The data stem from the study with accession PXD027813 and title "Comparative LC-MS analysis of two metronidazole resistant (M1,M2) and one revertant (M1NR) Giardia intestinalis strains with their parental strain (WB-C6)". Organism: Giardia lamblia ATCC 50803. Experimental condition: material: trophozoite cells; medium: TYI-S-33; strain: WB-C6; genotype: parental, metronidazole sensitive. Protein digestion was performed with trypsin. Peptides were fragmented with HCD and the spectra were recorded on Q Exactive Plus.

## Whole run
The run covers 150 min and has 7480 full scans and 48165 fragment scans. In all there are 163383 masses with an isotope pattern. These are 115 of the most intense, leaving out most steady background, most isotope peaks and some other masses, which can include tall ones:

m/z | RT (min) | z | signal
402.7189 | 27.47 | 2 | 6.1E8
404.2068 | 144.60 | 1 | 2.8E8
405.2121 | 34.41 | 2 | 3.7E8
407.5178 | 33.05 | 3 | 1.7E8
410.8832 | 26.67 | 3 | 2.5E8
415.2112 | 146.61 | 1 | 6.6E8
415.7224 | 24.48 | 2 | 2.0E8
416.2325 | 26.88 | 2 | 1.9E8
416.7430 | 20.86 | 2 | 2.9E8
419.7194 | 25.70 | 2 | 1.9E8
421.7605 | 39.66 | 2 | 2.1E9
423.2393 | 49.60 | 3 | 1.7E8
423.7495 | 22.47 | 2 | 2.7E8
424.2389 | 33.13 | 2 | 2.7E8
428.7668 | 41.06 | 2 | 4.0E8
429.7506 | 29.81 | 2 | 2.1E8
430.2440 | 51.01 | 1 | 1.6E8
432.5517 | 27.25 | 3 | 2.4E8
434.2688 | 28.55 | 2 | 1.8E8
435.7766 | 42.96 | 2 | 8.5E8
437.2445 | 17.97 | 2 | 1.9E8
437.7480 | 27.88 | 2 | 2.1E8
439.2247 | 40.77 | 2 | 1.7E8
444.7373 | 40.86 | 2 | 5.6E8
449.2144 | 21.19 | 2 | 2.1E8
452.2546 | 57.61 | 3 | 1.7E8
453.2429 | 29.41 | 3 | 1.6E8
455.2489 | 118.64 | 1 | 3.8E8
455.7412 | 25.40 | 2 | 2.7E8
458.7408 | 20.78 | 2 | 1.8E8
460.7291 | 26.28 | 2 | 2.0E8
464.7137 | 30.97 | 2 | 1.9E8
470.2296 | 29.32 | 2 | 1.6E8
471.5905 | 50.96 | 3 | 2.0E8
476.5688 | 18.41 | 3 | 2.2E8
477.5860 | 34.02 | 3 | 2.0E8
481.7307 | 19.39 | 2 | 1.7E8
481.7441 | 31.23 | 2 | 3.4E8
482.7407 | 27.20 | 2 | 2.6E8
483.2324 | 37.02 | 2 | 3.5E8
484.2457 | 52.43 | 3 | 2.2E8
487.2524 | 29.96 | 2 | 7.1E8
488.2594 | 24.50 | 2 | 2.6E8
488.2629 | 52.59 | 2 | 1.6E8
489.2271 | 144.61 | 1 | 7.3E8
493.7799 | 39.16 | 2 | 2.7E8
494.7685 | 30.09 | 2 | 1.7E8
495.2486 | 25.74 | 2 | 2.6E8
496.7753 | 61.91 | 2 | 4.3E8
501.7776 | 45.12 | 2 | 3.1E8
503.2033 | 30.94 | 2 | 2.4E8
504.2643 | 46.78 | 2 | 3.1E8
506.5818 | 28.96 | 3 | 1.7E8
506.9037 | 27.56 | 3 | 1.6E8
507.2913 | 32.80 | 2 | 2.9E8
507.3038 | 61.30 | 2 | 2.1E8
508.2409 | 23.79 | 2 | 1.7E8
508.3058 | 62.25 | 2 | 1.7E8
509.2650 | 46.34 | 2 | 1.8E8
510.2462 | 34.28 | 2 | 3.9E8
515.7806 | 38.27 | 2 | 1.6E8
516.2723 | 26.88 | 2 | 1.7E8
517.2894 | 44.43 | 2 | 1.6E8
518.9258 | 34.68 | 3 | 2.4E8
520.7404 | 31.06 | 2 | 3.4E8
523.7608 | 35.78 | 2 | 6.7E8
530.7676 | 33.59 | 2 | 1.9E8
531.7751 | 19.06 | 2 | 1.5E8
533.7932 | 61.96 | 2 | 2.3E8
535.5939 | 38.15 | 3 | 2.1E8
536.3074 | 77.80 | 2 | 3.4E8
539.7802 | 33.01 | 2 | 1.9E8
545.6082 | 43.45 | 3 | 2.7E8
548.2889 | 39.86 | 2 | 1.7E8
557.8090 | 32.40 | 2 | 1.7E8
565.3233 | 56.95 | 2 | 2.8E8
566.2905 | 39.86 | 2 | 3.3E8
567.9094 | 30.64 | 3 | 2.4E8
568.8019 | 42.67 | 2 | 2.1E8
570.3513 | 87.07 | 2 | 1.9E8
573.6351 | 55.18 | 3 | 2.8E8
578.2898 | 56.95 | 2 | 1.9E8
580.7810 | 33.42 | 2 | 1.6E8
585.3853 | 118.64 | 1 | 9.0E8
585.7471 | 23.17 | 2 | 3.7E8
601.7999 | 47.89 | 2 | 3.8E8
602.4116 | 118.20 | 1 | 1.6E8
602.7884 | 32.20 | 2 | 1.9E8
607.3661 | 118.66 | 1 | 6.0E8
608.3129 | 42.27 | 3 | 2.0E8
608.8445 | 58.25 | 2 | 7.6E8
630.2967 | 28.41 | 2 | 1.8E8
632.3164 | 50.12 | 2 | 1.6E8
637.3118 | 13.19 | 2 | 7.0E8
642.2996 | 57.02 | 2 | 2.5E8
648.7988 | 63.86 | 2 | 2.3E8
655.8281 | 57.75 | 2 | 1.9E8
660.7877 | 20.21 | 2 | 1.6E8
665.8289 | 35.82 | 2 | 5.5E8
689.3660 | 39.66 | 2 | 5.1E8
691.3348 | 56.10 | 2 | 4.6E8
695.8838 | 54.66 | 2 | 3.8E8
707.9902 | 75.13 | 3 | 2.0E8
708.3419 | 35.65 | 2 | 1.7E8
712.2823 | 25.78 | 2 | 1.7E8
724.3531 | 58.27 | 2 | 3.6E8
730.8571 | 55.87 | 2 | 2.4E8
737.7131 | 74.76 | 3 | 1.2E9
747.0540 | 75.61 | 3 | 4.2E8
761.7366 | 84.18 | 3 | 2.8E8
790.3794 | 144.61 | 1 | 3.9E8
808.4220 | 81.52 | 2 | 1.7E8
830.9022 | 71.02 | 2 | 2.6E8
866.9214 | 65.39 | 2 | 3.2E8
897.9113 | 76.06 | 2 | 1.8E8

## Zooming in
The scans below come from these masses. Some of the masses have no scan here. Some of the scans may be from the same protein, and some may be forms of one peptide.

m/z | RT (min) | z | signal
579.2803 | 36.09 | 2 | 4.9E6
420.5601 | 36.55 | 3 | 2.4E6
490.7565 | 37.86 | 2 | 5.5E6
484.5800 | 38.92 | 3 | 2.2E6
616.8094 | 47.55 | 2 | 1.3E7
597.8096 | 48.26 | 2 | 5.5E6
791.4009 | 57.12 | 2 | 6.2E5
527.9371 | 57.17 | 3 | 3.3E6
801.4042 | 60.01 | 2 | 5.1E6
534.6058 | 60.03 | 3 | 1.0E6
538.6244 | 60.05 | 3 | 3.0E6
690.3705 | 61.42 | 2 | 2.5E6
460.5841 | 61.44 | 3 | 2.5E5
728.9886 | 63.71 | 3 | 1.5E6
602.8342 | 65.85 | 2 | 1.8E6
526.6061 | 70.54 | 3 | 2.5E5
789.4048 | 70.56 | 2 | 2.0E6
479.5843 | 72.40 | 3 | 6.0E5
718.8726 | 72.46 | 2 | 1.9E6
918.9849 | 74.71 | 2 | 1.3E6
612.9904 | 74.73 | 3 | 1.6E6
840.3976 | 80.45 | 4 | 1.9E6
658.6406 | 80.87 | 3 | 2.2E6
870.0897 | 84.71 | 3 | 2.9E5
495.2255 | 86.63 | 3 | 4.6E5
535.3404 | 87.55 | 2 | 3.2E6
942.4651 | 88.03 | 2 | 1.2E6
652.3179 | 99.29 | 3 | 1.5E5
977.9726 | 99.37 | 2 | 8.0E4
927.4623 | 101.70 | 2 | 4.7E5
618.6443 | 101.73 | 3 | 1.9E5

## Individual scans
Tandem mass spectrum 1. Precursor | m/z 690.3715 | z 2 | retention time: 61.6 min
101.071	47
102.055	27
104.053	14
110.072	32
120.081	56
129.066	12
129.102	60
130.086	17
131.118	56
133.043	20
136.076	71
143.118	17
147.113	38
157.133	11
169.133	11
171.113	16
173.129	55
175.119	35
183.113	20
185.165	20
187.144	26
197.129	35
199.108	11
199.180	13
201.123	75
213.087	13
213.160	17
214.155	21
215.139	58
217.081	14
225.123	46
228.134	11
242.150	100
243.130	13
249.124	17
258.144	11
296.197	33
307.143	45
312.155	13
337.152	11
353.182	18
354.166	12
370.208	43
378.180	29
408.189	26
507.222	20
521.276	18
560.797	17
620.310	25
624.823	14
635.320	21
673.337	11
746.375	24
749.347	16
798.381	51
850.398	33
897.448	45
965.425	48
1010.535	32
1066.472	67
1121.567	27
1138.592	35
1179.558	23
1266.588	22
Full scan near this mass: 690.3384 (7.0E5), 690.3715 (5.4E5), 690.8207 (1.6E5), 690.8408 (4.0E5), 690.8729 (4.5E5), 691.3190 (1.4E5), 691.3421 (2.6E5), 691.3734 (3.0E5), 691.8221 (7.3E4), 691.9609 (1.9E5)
Candidate: LQQIVYNLTC(+57.02)K, near certain, 99%
Marked peaks: 147.113: y1 +K, 307.143: y2 +C(+57.02), 408.189: y3 +T, 521.276: y4 +L, 635.320: y5 +N, 798.381: y6 +Y, 897.448: y7 +V, 1010.535: y8 +I, 1138.592: y9 +Q, 242.150: b2 +LQ, 370.208: b3 +Q, 129.102: y1-H2O, 130.086: y1-NH3, 1121.567: y9-NH3, 560.797: y9-H2O++, 624.823: y10-H2O++, 225.123: b2-NH3, 353.182: b3-NH3, 214.155: a2, 101.071: immonium Q, 133.043: immonium C(cam), 136.076: immonium Y

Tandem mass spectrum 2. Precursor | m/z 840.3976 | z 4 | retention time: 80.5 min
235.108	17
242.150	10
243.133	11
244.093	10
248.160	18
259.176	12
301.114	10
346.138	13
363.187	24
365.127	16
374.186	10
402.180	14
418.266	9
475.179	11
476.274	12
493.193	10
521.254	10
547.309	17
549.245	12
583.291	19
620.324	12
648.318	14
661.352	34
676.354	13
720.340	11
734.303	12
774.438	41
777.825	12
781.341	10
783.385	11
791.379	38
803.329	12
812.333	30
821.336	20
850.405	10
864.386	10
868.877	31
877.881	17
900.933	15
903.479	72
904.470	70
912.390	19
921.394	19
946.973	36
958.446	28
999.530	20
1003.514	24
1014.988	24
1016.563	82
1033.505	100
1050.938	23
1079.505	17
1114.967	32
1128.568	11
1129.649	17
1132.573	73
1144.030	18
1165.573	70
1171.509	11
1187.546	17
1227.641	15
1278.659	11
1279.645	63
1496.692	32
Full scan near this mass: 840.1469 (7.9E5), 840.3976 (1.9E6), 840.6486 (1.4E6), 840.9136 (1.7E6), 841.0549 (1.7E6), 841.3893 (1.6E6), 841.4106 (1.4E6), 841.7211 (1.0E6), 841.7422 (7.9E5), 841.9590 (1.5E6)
Candidate: AQVHDDAFSHGAC(+57.02)ASSLSSGDQLLEINALTDK selected as M+1, very likely, 90%
Marked peaks: 363.187: y3 +TDK, 476.274: y4 +L, 547.309: y5 +A, 661.352: y6 +N, 774.438: y7 +I, 903.479: y8 +E, 1016.563: y9 +L, 1129.649: y10 +L, 734.303: b14++, 777.825: b15++ +S, 821.336: b16++ +S, 877.881: b17++ +L, 921.394: b18++ +S, 1050.938: b21++ +SGD, 1114.967: b22++ +Q, 1171.509: b23++ +L, 781.341: b23+++, 999.530: y9-NH3, 812.333: b16-H2O++, 868.877: b17-H2O++, 912.390: b18-H2O++, 301.114: internal GDQ

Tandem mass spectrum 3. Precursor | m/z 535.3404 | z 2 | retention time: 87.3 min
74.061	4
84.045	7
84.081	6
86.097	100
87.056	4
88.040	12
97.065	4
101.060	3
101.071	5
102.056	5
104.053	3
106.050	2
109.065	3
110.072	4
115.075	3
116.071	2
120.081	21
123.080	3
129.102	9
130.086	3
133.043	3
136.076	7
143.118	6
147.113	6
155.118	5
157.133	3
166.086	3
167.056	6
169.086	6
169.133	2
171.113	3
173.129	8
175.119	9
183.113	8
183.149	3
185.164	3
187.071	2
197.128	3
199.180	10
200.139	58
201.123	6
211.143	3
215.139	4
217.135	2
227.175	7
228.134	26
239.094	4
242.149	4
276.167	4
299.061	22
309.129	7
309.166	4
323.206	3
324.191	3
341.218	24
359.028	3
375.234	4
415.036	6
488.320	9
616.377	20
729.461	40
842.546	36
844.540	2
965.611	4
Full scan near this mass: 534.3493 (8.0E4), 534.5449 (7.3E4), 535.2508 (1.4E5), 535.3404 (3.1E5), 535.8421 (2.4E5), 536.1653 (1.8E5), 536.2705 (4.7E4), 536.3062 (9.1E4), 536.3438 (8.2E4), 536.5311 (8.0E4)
Candidate: NLLLQLVTR, near certain, 99%
Marked peaks: 175.119: y1 +R, 276.167: y2 +T, 375.234: y3 +V, 488.320: y4 +L, 616.377: y5 +Q, 729.461: y6 +L, 842.546: y7 +L, 228.134: b2 +NL, 341.218: b3 +L, 323.206: b3-H2O, 324.191: b3-NH3, 87.056: a1, 200.139: a2, 173.129: internal VT-CO, 183.113: internal VT-H2O, 199.180: internal LL-CO, 201.123: internal VT, 227.175: internal LL, 242.149: internal LQ, 74.061: immonium T, 84.045: immonium Q-NH3, 86.097: immonium L/I, 101.071: immonium Q

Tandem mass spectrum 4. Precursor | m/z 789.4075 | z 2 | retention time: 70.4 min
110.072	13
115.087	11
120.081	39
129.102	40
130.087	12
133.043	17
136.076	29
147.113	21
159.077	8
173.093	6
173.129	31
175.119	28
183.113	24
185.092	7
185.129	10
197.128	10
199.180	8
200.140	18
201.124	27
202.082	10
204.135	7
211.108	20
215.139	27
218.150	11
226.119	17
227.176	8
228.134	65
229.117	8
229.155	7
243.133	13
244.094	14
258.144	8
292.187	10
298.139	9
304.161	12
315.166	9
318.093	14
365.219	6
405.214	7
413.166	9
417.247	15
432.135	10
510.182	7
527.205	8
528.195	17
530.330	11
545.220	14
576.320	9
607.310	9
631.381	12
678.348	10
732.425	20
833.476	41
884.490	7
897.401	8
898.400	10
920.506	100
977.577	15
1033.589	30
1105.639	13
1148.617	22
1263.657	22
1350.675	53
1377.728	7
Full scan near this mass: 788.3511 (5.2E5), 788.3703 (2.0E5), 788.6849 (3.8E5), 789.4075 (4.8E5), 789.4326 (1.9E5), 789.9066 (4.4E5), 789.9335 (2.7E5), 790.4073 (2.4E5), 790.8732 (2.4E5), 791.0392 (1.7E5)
Candidate: LNSDDLSTTTLLER, near certain, 99%
Marked peaks: 175.119: y1 +R, 304.161: y2 +E, 417.247: y3 +L, 530.330: y4 +L, 631.381: y5 +T, 732.425: y6 +T, 833.476: y7 +T, 920.506: y8 +S, 1033.589: y9 +L, 1148.617: y10 +D, 1350.675: y12 +SD, 228.134: b2 +LN, 315.166: b3 +S, 545.220: b5 +DD, 211.108: b2-NH3, 298.139: b3-NH3, 413.166: b4-NH3, 527.205: b5-H2O, 528.195: b5-NH3, 200.140: a2, 173.129: internal LS-CO, 183.113: internal LS-H2O, 197.128: internal TL-H2O, 199.180: internal LL-CO, 201.124: internal LS, 202.082: internal NS, 215.139: internal TL, 227.176: internal LL, 229.117: internal DL, 243.133: internal LE, 318.093: internal SDD, 432.135: internal NSDD

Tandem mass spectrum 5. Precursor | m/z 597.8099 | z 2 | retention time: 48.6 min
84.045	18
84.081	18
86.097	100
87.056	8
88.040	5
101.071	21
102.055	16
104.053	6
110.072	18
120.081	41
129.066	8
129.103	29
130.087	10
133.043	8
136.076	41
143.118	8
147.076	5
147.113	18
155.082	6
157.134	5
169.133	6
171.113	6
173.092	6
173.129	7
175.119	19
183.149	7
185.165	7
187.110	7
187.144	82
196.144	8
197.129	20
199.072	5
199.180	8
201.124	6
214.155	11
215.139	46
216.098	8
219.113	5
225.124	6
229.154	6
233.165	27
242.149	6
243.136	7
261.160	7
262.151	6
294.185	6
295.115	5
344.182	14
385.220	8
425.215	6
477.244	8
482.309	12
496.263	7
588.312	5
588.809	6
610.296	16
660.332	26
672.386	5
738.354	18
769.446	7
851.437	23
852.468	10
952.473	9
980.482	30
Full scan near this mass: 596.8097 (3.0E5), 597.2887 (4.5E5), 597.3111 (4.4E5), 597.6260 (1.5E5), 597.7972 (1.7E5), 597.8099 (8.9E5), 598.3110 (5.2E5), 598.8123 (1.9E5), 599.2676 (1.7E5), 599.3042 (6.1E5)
Candidate: TLELQNAYSR, near certain, 99%
Marked peaks: 175.119: y1 +R, 262.151: y2 +S, 425.215: y3 +Y, 610.296: y5 +NA, 738.354: y6 +Q, 851.437: y7 +L, 980.482: y8 +E, 215.139: b2 +TL, 344.182: b3 +E, 197.129: b2-H2O, 187.144: a2, 588.809: prec-H2O++, 214.155: internal LQ-CO, 225.124: internal LE-H2O, 242.149: internal LQ, 243.136: internal LE, 84.045: immonium E-H2O, 86.097: immonium L/I, 87.056: immonium N, 101.071: immonium Q, 102.055: immonium E, 136.076: immonium Y

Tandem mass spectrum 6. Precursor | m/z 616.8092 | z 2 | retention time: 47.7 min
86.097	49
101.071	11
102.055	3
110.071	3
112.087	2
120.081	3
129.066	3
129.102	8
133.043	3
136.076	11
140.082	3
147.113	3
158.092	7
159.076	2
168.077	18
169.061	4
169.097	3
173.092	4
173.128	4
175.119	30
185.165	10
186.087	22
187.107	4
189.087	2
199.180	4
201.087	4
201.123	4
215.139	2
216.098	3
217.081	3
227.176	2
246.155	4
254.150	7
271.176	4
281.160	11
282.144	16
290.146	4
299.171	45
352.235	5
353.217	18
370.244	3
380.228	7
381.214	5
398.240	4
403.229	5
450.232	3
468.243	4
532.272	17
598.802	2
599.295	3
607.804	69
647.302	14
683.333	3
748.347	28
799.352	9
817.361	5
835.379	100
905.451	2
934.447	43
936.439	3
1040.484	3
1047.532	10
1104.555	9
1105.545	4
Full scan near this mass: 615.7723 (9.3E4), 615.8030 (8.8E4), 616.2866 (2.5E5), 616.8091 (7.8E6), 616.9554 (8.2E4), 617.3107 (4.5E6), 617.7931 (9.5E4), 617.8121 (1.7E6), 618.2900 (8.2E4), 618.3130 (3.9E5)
Candidate: QGLVSTDEIDR, near certain, 99%
Marked peaks: 175.119: y1 +R, 290.146: y2 +D, 403.229: y3 +I, 532.272: y4 +E, 647.302: y5 +D, 748.347: y6 +T, 835.379: y7 +S, 934.447: y8 +V, 1047.532: y9 +L, 1104.555: y10 +G, 186.087: b2 +QG, 299.171: b3 +L, 398.240: b4 +V, 817.361: y7-H2O, 168.077: b2-H2O, 169.061: b2-NH3, 281.160: b3-H2O, 282.144: b3-NH3, 380.228: b4-H2O, 381.214: b4-NH3, 468.243: b5-NH3, 683.333: b7-H2O, 1040.484: b10-H2O, 101.071: a1, 158.092: a2, 271.176: a3, 370.244: a4, 607.804: prec-H2O++, 169.097: internal VS-H2O, 187.107: internal VS, 189.087: internal ST, 217.081: internal TD, 86.097: immonium L/I, 102.055: immonium E, 112.087: immonium R-NH3

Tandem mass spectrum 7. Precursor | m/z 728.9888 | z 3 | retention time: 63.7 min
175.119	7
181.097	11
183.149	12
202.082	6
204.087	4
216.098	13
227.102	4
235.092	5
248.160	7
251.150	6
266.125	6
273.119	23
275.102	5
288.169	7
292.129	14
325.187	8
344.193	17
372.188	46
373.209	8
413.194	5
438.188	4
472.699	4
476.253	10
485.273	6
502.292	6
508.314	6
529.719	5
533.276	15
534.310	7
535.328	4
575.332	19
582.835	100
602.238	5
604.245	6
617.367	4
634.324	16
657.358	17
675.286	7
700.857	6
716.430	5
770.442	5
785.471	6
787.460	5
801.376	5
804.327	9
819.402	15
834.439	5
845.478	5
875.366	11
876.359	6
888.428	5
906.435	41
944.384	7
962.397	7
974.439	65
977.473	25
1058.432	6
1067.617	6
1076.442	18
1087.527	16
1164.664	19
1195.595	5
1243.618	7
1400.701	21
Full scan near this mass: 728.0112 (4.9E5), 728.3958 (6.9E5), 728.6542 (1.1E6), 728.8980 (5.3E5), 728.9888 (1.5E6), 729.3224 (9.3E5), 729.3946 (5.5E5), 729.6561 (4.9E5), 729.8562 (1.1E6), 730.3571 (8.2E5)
Candidate: AGHFFDEASNMASGQTGPMTK selected as M+1, near certain, 99%
Marked peaks: 248.160: y2 +TK, 476.253: y4 +PM, 533.276: y5 +G, 634.324: y6 +T, 819.402: y8 +GQ, 906.435: y9 +S, 977.473: y10 +A, 266.125: b3 +AGH, 413.194: b4 +F, 675.286: b6 +FD, 804.327: b7 +E, 875.366: b8 +A, 438.188: b8++, 962.397: b9 +S, 1076.442: b10 +N, 604.245: b11++ +M, 181.097: y3-H2O++, 888.428: y9-H2O, 944.384: b9-H2O, 472.699: b9-H2O++, 1058.432: b10-H2O, 529.719: b10-H2O++, 216.098: internal ASG, 273.119: internal ASN

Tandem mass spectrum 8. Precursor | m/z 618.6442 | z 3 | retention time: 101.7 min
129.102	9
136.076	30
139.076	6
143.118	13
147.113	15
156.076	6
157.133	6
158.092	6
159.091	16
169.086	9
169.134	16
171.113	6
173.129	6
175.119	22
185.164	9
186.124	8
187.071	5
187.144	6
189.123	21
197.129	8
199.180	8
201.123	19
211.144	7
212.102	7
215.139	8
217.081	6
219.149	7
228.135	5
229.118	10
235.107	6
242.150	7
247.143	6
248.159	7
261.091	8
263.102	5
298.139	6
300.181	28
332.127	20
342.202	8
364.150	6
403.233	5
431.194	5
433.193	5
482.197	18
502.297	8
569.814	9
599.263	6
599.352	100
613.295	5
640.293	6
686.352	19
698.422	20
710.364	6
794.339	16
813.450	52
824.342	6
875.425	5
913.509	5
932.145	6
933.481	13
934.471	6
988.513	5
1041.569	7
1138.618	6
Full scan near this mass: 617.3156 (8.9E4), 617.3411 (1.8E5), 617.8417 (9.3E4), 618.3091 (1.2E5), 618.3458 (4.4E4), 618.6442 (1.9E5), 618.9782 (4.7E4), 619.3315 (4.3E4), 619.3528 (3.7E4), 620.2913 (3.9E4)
Candidate: MEAVTFDFVDVPVVER selected as M+1, near certain, 99%
Marked peaks: 175.119: y1 +R, 403.233: y3 +VE, 502.297: y4 +V, 599.352: y5 +P, 300.181: y5++, 698.422: y6 +V, 813.450: y7 +D, 261.091: b2 +ME, 332.127: b3 +A, 431.194: b4 +V, 794.339: b7 +TFD, 158.092: y1-NH3, 1041.569: y9-H2O, 364.150: internal TFD

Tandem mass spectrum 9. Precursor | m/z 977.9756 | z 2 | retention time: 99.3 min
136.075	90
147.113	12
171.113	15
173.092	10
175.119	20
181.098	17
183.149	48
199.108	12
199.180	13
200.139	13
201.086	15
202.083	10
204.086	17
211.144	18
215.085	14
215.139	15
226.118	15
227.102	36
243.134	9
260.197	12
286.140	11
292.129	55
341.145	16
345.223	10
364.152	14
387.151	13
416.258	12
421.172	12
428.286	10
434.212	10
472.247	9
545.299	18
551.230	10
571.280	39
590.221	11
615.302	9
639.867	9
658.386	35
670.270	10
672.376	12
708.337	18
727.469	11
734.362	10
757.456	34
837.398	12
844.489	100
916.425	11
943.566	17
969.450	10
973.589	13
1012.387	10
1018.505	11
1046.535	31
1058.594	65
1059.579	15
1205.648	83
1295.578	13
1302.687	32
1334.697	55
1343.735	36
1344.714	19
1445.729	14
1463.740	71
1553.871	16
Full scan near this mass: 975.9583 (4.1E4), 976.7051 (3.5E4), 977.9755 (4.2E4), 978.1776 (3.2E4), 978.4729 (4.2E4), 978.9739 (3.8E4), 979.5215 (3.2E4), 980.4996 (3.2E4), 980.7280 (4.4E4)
Candidate: AEYQEEFDVSVIEAAVR, near certain, 99%
Marked peaks: 175.119: y1 +R, 345.223: y3 +AV, 416.258: y4 +A, 545.299: y5 +E, 658.386: y6 +I, 757.456: y7 +V, 844.489: y8 +S, 943.566: y9 +V, 1058.594: y10 +D, 1205.648: y11 +F, 1334.697: y12 +E, 1463.740: y13 +E, 201.086: b2 +AE, 364.152: b3 +Y, 1012.387: b8, 1445.729: y13-H2O, 173.092: a2, 969.450: prec-NH3++, 171.113: internal AV, 215.139: internal IE-CO, 243.134: internal IE, 292.129: internal YQ, 387.151: internal QEE, 421.172: internal EYQ, 136.075: immonium Y

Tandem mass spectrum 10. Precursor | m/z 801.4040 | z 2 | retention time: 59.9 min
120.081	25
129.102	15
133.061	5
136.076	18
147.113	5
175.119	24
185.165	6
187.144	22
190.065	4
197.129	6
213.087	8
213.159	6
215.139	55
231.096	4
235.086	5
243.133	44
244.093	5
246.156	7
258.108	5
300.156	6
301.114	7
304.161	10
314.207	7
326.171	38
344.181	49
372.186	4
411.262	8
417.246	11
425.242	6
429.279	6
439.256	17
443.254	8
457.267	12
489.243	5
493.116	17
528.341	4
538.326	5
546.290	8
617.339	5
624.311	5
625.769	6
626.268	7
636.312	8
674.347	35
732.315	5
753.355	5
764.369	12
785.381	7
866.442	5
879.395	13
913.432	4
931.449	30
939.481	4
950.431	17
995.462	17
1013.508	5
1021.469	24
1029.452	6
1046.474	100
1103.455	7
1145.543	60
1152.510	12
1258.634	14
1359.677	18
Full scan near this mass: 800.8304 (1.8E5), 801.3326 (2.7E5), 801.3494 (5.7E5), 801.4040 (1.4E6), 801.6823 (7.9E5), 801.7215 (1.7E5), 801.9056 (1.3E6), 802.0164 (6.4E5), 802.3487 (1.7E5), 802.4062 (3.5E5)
Candidate: LETLVDEQGAEIER, near certain, 99%
Marked peaks: 175.119: y1 +R, 304.161: y2 +E, 417.246: y3 +I, 546.290: y4 +E, 674.347: y6 +GA, 931.449: y8 +EQ, 1046.474: y9 +D, 1145.543: y10 +V, 1258.634: y11 +L, 1359.677: y12 +T, 243.133: b2 +LE, 344.181: b3 +T, 457.267: b4 +L, 785.381: y7-NH3, 913.432: y8-H2O, 1029.452: y9-NH3, 326.171: b3-H2O, 439.256: b4-H2O, 538.326: b5-H2O, 215.139: a2, 185.165: internal LV-CO, 213.087: internal ET-H2O, 213.159: internal LV, 231.096: internal ET, 258.108: internal EQ, 314.207: internal TLV

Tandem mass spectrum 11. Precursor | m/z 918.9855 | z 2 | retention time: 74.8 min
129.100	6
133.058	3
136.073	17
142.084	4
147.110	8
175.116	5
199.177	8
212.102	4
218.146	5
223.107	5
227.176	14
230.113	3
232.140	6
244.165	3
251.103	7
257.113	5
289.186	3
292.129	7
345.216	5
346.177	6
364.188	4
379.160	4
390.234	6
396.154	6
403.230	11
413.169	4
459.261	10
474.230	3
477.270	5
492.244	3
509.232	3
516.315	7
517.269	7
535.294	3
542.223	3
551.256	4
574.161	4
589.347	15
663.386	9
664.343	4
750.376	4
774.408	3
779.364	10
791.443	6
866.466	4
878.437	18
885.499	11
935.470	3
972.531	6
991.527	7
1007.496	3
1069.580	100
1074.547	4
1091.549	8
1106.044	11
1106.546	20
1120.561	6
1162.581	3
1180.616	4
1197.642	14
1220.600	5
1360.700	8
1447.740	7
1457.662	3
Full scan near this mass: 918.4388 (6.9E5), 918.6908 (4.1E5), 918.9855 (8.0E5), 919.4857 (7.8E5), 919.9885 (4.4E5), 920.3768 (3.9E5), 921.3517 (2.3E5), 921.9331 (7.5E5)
Candidate: LLYSYQPSPAQPAFVR, near certain, 99%
Marked peaks: 175.116: y1 +R, 589.347: y5, 885.499: y8 +PAQ, 972.531: y9 +S, 1069.580: y10 +P, 535.294: y10++, 1197.642: y11 +Q, 1360.700: y12 +Y, 1447.740: y13 +S, 227.176: b2 +LL, 390.234: b3 +Y, 477.270: b4 +S, 1120.561: b10, 1180.616: y11-NH3, 459.261: b4-H2O, 750.376: b6-H2O, 199.177: a2, 223.107: internal YS-CO, 251.103: internal YS, 292.129: internal YQ, 346.177: internal LYS-H2O, 364.188: internal LYS, 379.160: internal SYQ, 542.223: internal YSYQ, 136.073: immonium Y

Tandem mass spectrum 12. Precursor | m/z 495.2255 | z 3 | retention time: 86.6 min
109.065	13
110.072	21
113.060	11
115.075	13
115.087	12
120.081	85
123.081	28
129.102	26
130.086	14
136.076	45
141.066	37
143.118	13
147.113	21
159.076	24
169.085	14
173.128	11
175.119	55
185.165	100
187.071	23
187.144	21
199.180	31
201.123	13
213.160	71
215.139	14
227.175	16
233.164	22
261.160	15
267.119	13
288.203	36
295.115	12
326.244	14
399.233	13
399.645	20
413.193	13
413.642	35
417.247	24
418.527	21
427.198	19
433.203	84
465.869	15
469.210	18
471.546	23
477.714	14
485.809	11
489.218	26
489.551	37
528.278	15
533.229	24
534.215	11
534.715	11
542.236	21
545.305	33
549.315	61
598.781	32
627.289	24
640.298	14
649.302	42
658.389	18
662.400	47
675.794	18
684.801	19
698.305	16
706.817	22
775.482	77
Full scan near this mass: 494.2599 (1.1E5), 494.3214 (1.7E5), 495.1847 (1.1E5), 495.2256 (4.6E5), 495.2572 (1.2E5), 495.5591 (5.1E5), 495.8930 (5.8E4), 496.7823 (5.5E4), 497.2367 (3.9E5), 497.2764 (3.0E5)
Candidate: ADTLEEELQELR and a calcium ion in place of two protons (+37.947 Da), position not fixed by the fragments, very likely, 90%
Marked peaks: 175.119: y1 +R, 288.203: y2 +L, 417.247: y3 +E, 545.305: y4 +Q, 658.389: y5 +L, 413.193: y6++ +E(+37.95), 477.714: y7++ +E, 542.236: y8++ +E, 598.781: y9++ +L, 649.302: y10++ +T, 433.203: y10+++, 706.817: y11++ +D, 471.546: y11+++, 187.071: b2 +AD, 399.233: y3-H2O, 528.278: y4-NH3, 533.229: y8-H2O++, 640.298: y10-H2O++, 698.305: y11-NH3++, 159.076: a2, 489.218: prec-H2O+++, 489.551: prec-NH3+++

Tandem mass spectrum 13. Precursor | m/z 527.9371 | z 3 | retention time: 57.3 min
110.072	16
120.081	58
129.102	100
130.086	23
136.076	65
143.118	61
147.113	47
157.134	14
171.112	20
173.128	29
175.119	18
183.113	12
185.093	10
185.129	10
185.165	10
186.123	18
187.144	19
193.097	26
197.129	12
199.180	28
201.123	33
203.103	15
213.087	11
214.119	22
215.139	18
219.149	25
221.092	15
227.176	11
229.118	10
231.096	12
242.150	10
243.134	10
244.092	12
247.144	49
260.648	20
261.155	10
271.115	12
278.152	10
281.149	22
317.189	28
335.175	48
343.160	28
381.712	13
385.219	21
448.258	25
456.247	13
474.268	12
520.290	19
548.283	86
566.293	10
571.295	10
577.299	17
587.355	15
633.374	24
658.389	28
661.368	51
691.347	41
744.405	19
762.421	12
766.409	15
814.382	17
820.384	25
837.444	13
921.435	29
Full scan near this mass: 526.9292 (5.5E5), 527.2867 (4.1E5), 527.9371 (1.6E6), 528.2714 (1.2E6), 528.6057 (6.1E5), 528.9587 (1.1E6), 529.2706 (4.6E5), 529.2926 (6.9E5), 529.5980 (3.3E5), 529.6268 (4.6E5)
Candidate: LRDYITENEIGMK, near certain, 99%
Marked peaks: 147.113: y1 +K, 278.152: y2 +M, 335.175: y3 +G, 448.258: y4 +I, 577.299: y5 +E, 691.347: y6 +N, 820.384: y7 +E, 921.435: y8 +T, 385.219: b3 +LRD, 548.283: b4 +Y, 661.368: b5 +I, 762.421: b6 +T, 381.712: b6++, 129.102: y1-H2O, 130.086: y1-NH3, 744.405: b6-H2O, 520.290: a4, 633.374: a5, 136.076: immonium Y

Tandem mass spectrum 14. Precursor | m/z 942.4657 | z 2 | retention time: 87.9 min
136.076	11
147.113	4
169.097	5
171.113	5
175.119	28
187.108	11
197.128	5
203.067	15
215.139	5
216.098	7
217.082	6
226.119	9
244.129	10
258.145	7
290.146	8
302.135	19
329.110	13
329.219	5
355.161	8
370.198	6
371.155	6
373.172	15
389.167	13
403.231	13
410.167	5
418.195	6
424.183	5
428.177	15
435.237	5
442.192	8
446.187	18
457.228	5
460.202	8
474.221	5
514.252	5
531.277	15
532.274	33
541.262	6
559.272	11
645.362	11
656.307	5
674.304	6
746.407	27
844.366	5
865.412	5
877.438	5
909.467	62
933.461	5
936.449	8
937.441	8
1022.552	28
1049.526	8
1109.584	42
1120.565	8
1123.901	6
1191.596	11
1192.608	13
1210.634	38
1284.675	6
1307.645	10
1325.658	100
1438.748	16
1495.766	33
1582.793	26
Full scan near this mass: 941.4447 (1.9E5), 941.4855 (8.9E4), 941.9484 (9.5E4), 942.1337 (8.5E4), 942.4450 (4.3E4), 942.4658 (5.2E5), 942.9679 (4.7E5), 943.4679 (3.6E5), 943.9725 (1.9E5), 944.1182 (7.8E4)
Candidate: SDVSGIDTSIYTIEIDR, near certain, 99%
Marked peaks: 175.119: y1 +R, 290.146: y2 +D, 403.231: y3 +I, 532.274: y4 +E, 645.362: y5 +I, 746.407: y6 +T, 909.467: y7 +Y, 1022.552: y8 +I, 1109.584: y9 +S, 1210.634: y10 +T, 1325.658: y11 +D, 1438.748: y12 +I, 1495.766: y13 +G, 1582.793: y14 +S, 203.067: b2 +SD, 302.135: b3 +V, 389.167: b4 +S, 446.187: b5 +G, 559.272: b6 +I, 674.304: b7 +D, 1307.645: y11-H2O, 371.155: b4-H2O, 428.177: b5-H2O, 541.262: b6-H2O, 844.366: b9-H2O, 418.195: a5, 531.277: a6, 933.461: prec-H2O++, 169.097: internal VS-H2O, 171.113: internal GI, 187.108: internal VS, 197.128: internal TI-H2O, 215.139: internal TI, 217.082: internal DT, 226.119: internal VSG-H2O, 244.129: internal VSG, 258.145: internal SGI, 373.172: internal SGID, 136.076: immonium Y

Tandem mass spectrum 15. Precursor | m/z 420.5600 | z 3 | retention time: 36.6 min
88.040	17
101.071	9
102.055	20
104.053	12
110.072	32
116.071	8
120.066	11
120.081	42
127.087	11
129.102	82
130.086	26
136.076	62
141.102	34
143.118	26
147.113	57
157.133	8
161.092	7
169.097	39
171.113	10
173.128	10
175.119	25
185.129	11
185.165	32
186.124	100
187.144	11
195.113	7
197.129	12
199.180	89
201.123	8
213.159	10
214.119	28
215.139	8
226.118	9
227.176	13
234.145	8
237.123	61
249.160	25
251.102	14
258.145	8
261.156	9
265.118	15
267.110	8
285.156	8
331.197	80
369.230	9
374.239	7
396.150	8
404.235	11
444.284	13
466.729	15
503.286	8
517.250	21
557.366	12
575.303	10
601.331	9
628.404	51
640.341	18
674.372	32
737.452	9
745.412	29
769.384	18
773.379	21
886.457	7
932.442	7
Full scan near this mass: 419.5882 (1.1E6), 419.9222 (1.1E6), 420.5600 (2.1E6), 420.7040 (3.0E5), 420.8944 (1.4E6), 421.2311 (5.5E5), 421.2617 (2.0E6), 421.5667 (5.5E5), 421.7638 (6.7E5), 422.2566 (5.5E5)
Candidate: LITYEHELNK, near certain, 99%
Marked peaks: 147.113: y1 +K, 261.156: y2 +N, 374.239: y3 +L, 503.286: y4 +E, 640.341: y5 +H, 769.384: y6 +E, 932.442: y7 +Y, 466.729: y7++, 517.250: y8++ +T, 227.176: b2 +LI, 129.102: y1-H2O, 130.086: y1-NH3, 199.180: a2, 396.150: internal EHE, 102.055: immonium E, 110.072: immonium H, 136.076: immonium Y

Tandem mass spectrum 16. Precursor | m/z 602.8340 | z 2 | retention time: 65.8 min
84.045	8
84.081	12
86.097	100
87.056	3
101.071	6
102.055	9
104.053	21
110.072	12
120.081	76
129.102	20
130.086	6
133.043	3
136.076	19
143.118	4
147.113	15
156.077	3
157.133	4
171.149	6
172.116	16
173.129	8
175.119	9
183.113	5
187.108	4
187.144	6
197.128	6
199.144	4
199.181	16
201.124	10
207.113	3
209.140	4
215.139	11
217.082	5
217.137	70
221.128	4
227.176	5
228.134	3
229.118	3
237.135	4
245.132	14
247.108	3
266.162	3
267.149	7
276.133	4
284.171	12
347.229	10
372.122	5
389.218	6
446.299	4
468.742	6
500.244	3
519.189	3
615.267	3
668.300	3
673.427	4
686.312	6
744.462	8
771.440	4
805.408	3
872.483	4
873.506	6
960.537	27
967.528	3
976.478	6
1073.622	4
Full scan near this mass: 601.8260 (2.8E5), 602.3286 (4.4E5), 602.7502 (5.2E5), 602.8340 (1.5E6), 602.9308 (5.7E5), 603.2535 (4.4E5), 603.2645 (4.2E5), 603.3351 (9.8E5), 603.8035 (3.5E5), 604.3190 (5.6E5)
Candidate: MLSEANLVSIK, near certain, 99%
Marked peaks: 147.113: y1 +K, 347.229: y3 +SI, 446.299: y4 +V, 673.427: y6 +NL, 744.462: y7 +A, 873.506: y8 +E, 960.537: y9 +S, 1073.622: y10 +L, 245.132: b2 +ML, 129.102: y1-H2O, 130.086: y1-NH3, 217.137: a2, 173.129: internal LS-CO, 183.113: internal LS-H2O, 187.108: internal VS, 201.124: internal LS, 217.082: internal SE, 228.134: internal NL, 84.045: immonium E-H2O, 84.081: immonium K-NH3, 86.097: immonium L/I, 87.056: immonium N, 102.055: immonium E, 104.053: immonium M

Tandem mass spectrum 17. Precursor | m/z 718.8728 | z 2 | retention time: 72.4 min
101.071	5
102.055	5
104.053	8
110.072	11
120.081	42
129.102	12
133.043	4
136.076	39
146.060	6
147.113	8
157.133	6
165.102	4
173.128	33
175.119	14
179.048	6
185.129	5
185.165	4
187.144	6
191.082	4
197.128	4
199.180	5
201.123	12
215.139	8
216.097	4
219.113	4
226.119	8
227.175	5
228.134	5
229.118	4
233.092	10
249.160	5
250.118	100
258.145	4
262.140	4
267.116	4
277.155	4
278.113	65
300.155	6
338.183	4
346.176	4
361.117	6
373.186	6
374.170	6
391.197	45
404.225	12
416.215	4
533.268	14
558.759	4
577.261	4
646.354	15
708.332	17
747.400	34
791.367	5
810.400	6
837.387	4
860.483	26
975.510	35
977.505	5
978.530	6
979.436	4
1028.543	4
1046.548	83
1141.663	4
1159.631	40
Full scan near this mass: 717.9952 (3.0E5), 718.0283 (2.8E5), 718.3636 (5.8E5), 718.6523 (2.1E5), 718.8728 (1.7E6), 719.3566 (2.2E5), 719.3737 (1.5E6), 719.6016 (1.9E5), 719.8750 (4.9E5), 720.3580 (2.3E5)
Candidate: NYIADLTIETQR, near certain, 99%
Marked peaks: 175.119: y1 +R, 404.225: y3 +TQ, 533.268: y4 +E, 646.354: y5 +I, 747.400: y6 +T, 860.483: y7 +L, 975.510: y8 +D, 1046.548: y9 +A, 1159.631: y10 +I, 278.113: b2 +NY, 391.197: b3 +I, 577.261: b5 +AD, 1028.543: y9-H2O, 373.186: b3-H2O, 374.170: b3-NH3, 250.118: a2, 157.133: internal IA-CO, 185.129: internal IA, 187.144: internal LT-CO, 197.128: internal LT-H2O, 201.123: internal DL-CO, 215.139: internal LT, 229.118: internal DL, 249.160: internal YI-CO, 277.155: internal YI, 300.155: internal IAD, 101.071: immonium Q, 102.055: immonium E, 136.076: immonium Y

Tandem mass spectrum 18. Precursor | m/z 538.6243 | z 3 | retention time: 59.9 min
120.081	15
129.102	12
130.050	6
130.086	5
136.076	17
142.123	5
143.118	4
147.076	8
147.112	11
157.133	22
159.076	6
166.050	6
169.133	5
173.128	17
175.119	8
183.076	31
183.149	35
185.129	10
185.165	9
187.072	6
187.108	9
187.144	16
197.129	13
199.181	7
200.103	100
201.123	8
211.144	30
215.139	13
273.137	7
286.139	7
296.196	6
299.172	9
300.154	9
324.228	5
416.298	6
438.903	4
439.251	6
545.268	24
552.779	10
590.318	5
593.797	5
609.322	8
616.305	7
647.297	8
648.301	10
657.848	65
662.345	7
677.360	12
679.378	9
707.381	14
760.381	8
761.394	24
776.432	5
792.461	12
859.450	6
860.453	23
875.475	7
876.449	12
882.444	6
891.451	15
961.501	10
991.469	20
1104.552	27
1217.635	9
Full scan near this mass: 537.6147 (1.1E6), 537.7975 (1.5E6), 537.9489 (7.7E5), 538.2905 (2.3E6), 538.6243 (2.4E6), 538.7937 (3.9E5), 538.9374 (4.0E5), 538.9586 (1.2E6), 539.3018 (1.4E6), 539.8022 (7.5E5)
Candidate: AQVPLLDDSEELRK selected as M+1, near certain, 99%
Marked peaks: 147.112: y1 +K, 416.298: y3 +LR, 876.449: y7, 991.469: y8 +D, 1104.552: y9 +L, 552.779: y9++, 1217.635: y10 +L, 609.322: y10++, 657.848: y11++ +P, 438.903: y11+++, 707.381: y12++ +V, 200.103: b2 +AQ, 299.172: b3 +V, 129.102: y1-H2O, 130.086: y1-NH3, 183.076: b2-NH3, 324.228: internal PLL, 439.251: internal PLLD

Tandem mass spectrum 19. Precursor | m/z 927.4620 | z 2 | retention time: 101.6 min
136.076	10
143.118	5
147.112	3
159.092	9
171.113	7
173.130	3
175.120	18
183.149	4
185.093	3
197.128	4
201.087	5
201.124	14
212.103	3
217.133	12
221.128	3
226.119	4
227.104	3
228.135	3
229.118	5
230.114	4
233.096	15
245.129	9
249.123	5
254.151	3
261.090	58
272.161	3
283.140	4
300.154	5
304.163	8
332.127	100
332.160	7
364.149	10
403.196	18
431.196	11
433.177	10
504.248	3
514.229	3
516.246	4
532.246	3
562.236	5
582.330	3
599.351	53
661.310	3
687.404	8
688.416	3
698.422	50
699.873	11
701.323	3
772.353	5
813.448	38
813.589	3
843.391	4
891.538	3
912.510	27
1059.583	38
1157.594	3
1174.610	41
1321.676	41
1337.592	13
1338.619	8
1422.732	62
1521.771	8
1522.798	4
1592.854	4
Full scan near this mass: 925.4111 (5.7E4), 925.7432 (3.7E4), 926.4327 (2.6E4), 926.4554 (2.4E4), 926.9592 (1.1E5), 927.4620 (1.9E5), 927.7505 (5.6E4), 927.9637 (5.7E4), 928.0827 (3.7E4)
Candidate: MEAVTFDFVDVPVVER selected as M+1, near certain, 99%
Marked peaks: 175.120: y1 +R, 304.163: y2 +E, 599.351: y5 +PVV, 698.422: y6 +V, 813.448: y7 +D, 912.510: y8 +V, 1059.583: y9 +F, 1174.610: y10 +D, 1321.676: y11 +F, 1422.732: y12 +T, 1521.771: y13 +V, 1592.854: y14 +A, 261.090: b2 +ME, 332.127: b3 +A, 431.196: b4 +V, 532.246: b5 +T, 582.330: y5-NH3, 1157.594: y10-NH3, 514.229: b5-H2O, 661.310: b6-H2O, 233.096: a2, 504.248: a5, 143.118: internal AV-CO, 171.113: internal AV, 173.130: internal VT-CO, 197.128: internal VP, 201.087: internal EA, 201.124: internal VT, 221.128: internal TF-CO, 229.118: internal VE, 249.123: internal TF, 254.151: internal AVT-H2O, 272.161: internal AVT, 300.154: internal EAV, 364.149: internal TFD

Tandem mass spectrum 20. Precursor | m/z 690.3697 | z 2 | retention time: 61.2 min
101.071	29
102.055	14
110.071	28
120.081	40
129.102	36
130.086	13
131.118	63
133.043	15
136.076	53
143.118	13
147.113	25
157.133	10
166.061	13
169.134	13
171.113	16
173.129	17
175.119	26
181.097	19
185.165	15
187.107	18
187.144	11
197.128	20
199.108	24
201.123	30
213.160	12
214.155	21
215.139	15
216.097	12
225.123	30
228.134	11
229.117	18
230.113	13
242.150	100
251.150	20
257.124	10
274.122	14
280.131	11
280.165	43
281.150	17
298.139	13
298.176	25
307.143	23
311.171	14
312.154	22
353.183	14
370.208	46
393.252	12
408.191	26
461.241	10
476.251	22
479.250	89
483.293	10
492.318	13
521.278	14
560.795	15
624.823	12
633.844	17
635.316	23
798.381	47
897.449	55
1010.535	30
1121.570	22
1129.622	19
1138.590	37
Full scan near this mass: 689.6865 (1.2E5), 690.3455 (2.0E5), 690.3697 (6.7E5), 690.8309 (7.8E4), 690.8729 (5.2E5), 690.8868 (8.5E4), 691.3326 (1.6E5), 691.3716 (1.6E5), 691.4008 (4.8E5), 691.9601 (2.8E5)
The same precursor as scan 1 and at about the same time. Recurring here: scan 1's y2, y3, y4, y5, y6, y7, y8 and y9.
Candidate: LQQIVYNLTC(+57.02)K, near certain, 99%
Marked peaks: 147.113: y1 +K, 307.143: y2 +C(+57.02), 408.191: y3 +T, 521.278: y4 +L, 635.316: y5 +N, 798.381: y6 +Y, 897.449: y7 +V, 1010.535: y8 +I, 1138.590: y9 +Q, 242.150: b2 +LQ, 370.208: b3 +Q, 483.293: b4 +I, 129.102: y1-H2O, 130.086: y1-NH3, 1121.570: y9-NH3, 560.795: y9-H2O++, 624.823: y10-H2O++, 225.123: b2-NH3, 353.183: b3-NH3, 214.155: a2, 185.165: internal IV-CO, 187.144: internal LT-CO, 197.128: internal LT-H2O, 213.160: internal IV, 215.139: internal LT, 228.134: internal NL, 257.124: internal QQ, 101.071: immonium Q, 133.043: immonium C(cam), 136.076: immonium Y

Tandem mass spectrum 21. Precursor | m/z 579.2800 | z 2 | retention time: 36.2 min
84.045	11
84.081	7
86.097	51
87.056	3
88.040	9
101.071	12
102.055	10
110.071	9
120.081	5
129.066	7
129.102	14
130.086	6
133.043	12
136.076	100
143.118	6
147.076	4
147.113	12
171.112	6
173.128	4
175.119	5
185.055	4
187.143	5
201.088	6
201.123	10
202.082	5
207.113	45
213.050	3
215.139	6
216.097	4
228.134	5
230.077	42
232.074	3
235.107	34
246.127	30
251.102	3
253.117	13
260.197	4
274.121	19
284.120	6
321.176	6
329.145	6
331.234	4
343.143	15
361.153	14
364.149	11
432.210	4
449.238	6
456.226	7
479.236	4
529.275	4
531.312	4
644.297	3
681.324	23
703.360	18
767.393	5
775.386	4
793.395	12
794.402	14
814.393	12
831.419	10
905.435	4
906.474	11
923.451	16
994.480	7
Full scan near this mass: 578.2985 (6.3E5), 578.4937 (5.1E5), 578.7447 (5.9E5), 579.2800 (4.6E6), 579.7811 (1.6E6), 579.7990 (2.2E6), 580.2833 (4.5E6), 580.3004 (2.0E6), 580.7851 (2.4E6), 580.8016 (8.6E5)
Candidate: YAEITMQSSK, near certain, 99%
Marked peaks: 147.113: y1 +K, 321.176: y3 +SS, 449.238: y4 +Q, 681.324: y6 +TM, 794.402: y7 +I, 923.451: y8 +E, 994.480: y9 +A, 235.107: b2 +YA, 364.149: b3 +E, 129.102: y1-H2O, 130.086: y1-NH3, 432.210: y4-NH3, 905.435: y8-H2O, 207.113: a2, 187.143: internal IT-CO, 201.088: internal AE, 215.139: internal IT, 216.097: internal QS, 343.143: internal TMQ-H2O, 361.153: internal TMQ, 84.045: immonium E-H2O, 84.081: immonium K-NH3, 86.097: immonium L/I, 101.071: immonium Q, 102.055: immonium E, 136.076: immonium Y

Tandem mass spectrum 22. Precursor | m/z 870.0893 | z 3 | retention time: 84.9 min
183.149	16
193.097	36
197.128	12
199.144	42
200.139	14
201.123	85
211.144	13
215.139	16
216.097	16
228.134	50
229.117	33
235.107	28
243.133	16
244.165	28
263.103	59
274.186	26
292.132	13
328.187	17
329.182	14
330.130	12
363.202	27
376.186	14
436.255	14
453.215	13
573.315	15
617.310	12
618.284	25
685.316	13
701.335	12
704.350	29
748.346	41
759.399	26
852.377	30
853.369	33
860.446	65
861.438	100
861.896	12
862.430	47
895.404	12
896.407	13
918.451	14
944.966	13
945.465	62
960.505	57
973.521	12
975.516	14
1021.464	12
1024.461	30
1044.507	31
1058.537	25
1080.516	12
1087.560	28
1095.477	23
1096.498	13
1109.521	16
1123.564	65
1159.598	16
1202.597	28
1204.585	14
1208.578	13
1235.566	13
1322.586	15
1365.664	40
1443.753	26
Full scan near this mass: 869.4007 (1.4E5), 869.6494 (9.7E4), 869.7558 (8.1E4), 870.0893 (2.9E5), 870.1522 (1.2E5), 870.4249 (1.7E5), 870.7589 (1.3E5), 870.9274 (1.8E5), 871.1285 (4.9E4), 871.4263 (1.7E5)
Candidate: GLGYEAQSQTELQDNLGVMHAFAK selected as M+1, very likely, 90%
Marked peaks: 436.255: y4, 573.315: y5 +H, 704.350: y6 +M, 860.446: y8 +GV, 973.521: y9 +L, 1087.560: y10 +N, 1202.597: y11 +D, 1443.753: y13 +LQ, 944.966: y17++, 1044.507: y19++ +AQ, 228.134: b3 +GLG, 201.123: y2-NH3, 701.335: b7-H2O, 200.139: a3, 945.465: y17++ iso1

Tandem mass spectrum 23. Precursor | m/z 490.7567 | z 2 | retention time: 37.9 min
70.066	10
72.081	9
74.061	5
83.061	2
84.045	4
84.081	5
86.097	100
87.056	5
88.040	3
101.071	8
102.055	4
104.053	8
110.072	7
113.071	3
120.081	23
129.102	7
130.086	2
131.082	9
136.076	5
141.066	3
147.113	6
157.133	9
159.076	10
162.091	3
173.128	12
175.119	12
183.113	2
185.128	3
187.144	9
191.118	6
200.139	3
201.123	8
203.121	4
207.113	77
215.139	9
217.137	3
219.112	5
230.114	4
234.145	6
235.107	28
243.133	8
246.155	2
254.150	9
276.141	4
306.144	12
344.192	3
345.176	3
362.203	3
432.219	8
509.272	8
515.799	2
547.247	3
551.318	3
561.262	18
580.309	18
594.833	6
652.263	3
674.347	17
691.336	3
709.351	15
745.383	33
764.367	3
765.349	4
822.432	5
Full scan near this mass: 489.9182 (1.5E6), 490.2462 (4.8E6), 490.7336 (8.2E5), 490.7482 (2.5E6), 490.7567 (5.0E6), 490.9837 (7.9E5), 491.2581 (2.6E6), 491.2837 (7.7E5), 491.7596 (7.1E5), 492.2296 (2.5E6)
Candidate: ASLEAFQSK, near certain, 99%
Marked peaks: 147.113: y1 +K, 234.145: y2 +S, 362.203: y3 +Q, 509.272: y4 +F, 580.309: y5 +A, 709.351: y6 +E, 822.432: y7 +L, 159.076: b2 +AS, 129.102: y1-H2O, 130.086: y1-NH3, 344.192: y3-H2O, 345.176: y3-NH3, 691.336: y6-H2O, 141.066: b2-H2O, 254.150: b3-H2O, 131.082: a2, 84.045: immonium E-H2O, 84.081: immonium K-NH3, 86.097: immonium L/I, 101.071: immonium Q, 102.055: immonium E, 120.081: immonium F

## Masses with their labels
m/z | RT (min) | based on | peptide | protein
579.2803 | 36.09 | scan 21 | YAEITMQSSK | Uncharacterized protein (A8B467)
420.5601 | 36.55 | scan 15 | LITYEHELNK | Uncharacterized protein (A8B467)
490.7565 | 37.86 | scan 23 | ASLEAFQSK | Uncharacterized protein (A8B467)
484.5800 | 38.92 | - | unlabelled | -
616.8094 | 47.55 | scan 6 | QGLVSTDEIDR | Uncharacterized protein (A8B467)
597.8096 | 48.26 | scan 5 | TLELQNAYSR | Uncharacterized protein (A8B467)
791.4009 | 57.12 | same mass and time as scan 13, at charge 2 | LRDYITENEIGMK | Uncharacterized protein (A8B467)
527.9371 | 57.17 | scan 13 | LRDYITENEIGMK | Uncharacterized protein (A8B467)
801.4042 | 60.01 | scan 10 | LETLVDEQGAEIER | Uncharacterized protein (A8B467)
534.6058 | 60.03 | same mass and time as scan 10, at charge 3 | LETLVDEQGAEIER | Uncharacterized protein (A8B467)
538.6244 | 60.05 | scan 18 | AQVPLLDDSEELRK selected as M+1 | Uncharacterized protein (A8B467)
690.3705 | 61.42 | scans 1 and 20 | LQQIVYNLTC(+57.02)K | Uncharacterized protein (A8B467)
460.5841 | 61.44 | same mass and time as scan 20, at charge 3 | LQQIVYNLTC(+57.02)K | Uncharacterized protein (A8B467)
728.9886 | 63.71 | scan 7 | AGHFFDEASNMASGQTGPMTK selected as M+1 | Uncharacterized protein (A8B467)
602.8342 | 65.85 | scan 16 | MLSEANLVSIK | Uncharacterized protein (A8B467)
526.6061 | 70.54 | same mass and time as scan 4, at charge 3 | LNSDDLSTTTLLER | Uncharacterized protein (A8B467)
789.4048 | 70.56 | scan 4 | LNSDDLSTTTLLER | Uncharacterized protein (A8B467)
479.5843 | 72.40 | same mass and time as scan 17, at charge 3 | NYIADLTIETQR | Uncharacterized protein (A8B467)
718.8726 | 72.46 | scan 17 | NYIADLTIETQR | Uncharacterized protein (A8B467)
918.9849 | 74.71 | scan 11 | LLYSYQPSPAQPAFVR | Uncharacterized protein (A8B467)
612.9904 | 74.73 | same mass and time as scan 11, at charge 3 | LLYSYQPSPAQPAFVR | Uncharacterized protein (A8B467)
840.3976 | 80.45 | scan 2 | AQVHDDAFSHGAC(+57.02)ASSLSSGDQLLEINALTDK selected as M+1 | Uncharacterized protein (A8B467)
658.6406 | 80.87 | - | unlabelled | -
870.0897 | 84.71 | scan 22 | GLGYEAQSQTELQDNLGVMHAFAK selected as M+1 | Uncharacterized protein (A8B467)
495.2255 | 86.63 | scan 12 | ADTLEEELQELR plus a calcium ion in place of two protons (+37.947 Da), site not determined | Uncharacterized protein (A8B467)
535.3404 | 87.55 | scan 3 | NLLLQLVTR | Uncharacterized protein (A8B467)
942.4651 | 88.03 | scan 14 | SDVSGIDTSIYTIEIDR | Uncharacterized protein (A8B467)
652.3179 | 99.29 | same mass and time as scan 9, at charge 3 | AEYQEEFDVSVIEAAVR | Uncharacterized protein (A8B467)
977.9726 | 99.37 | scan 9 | AEYQEEFDVSVIEAAVR | Uncharacterized protein (A8B467)
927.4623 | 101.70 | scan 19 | MEAVTFDFVDVPVVER selected as M+1 | Uncharacterized protein (A8B467)
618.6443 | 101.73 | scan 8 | MEAVTFDFVDVPVVER selected as M+1 | Uncharacterized protein (A8B467)

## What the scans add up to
- Scans 1, 2, 3, 4, 5, 6, 7, 8, 9, 10, 11, 12, 13, 14, 15, 16, 17, 18, 19, 20, 21, 22 and 23: 21 peptides of Uncharacterized protein (GL50803_006464, A8B467). These scans cover residues 36-49, 68-76, 155-175, 187-210, 238-248, 295-311, 348-389, 416-429, 476-505, 510-518, 521-532, 535-544, 578-590, 622-643, 652-661, 666-682, 699-710 and 750-765 of its 1261 residues.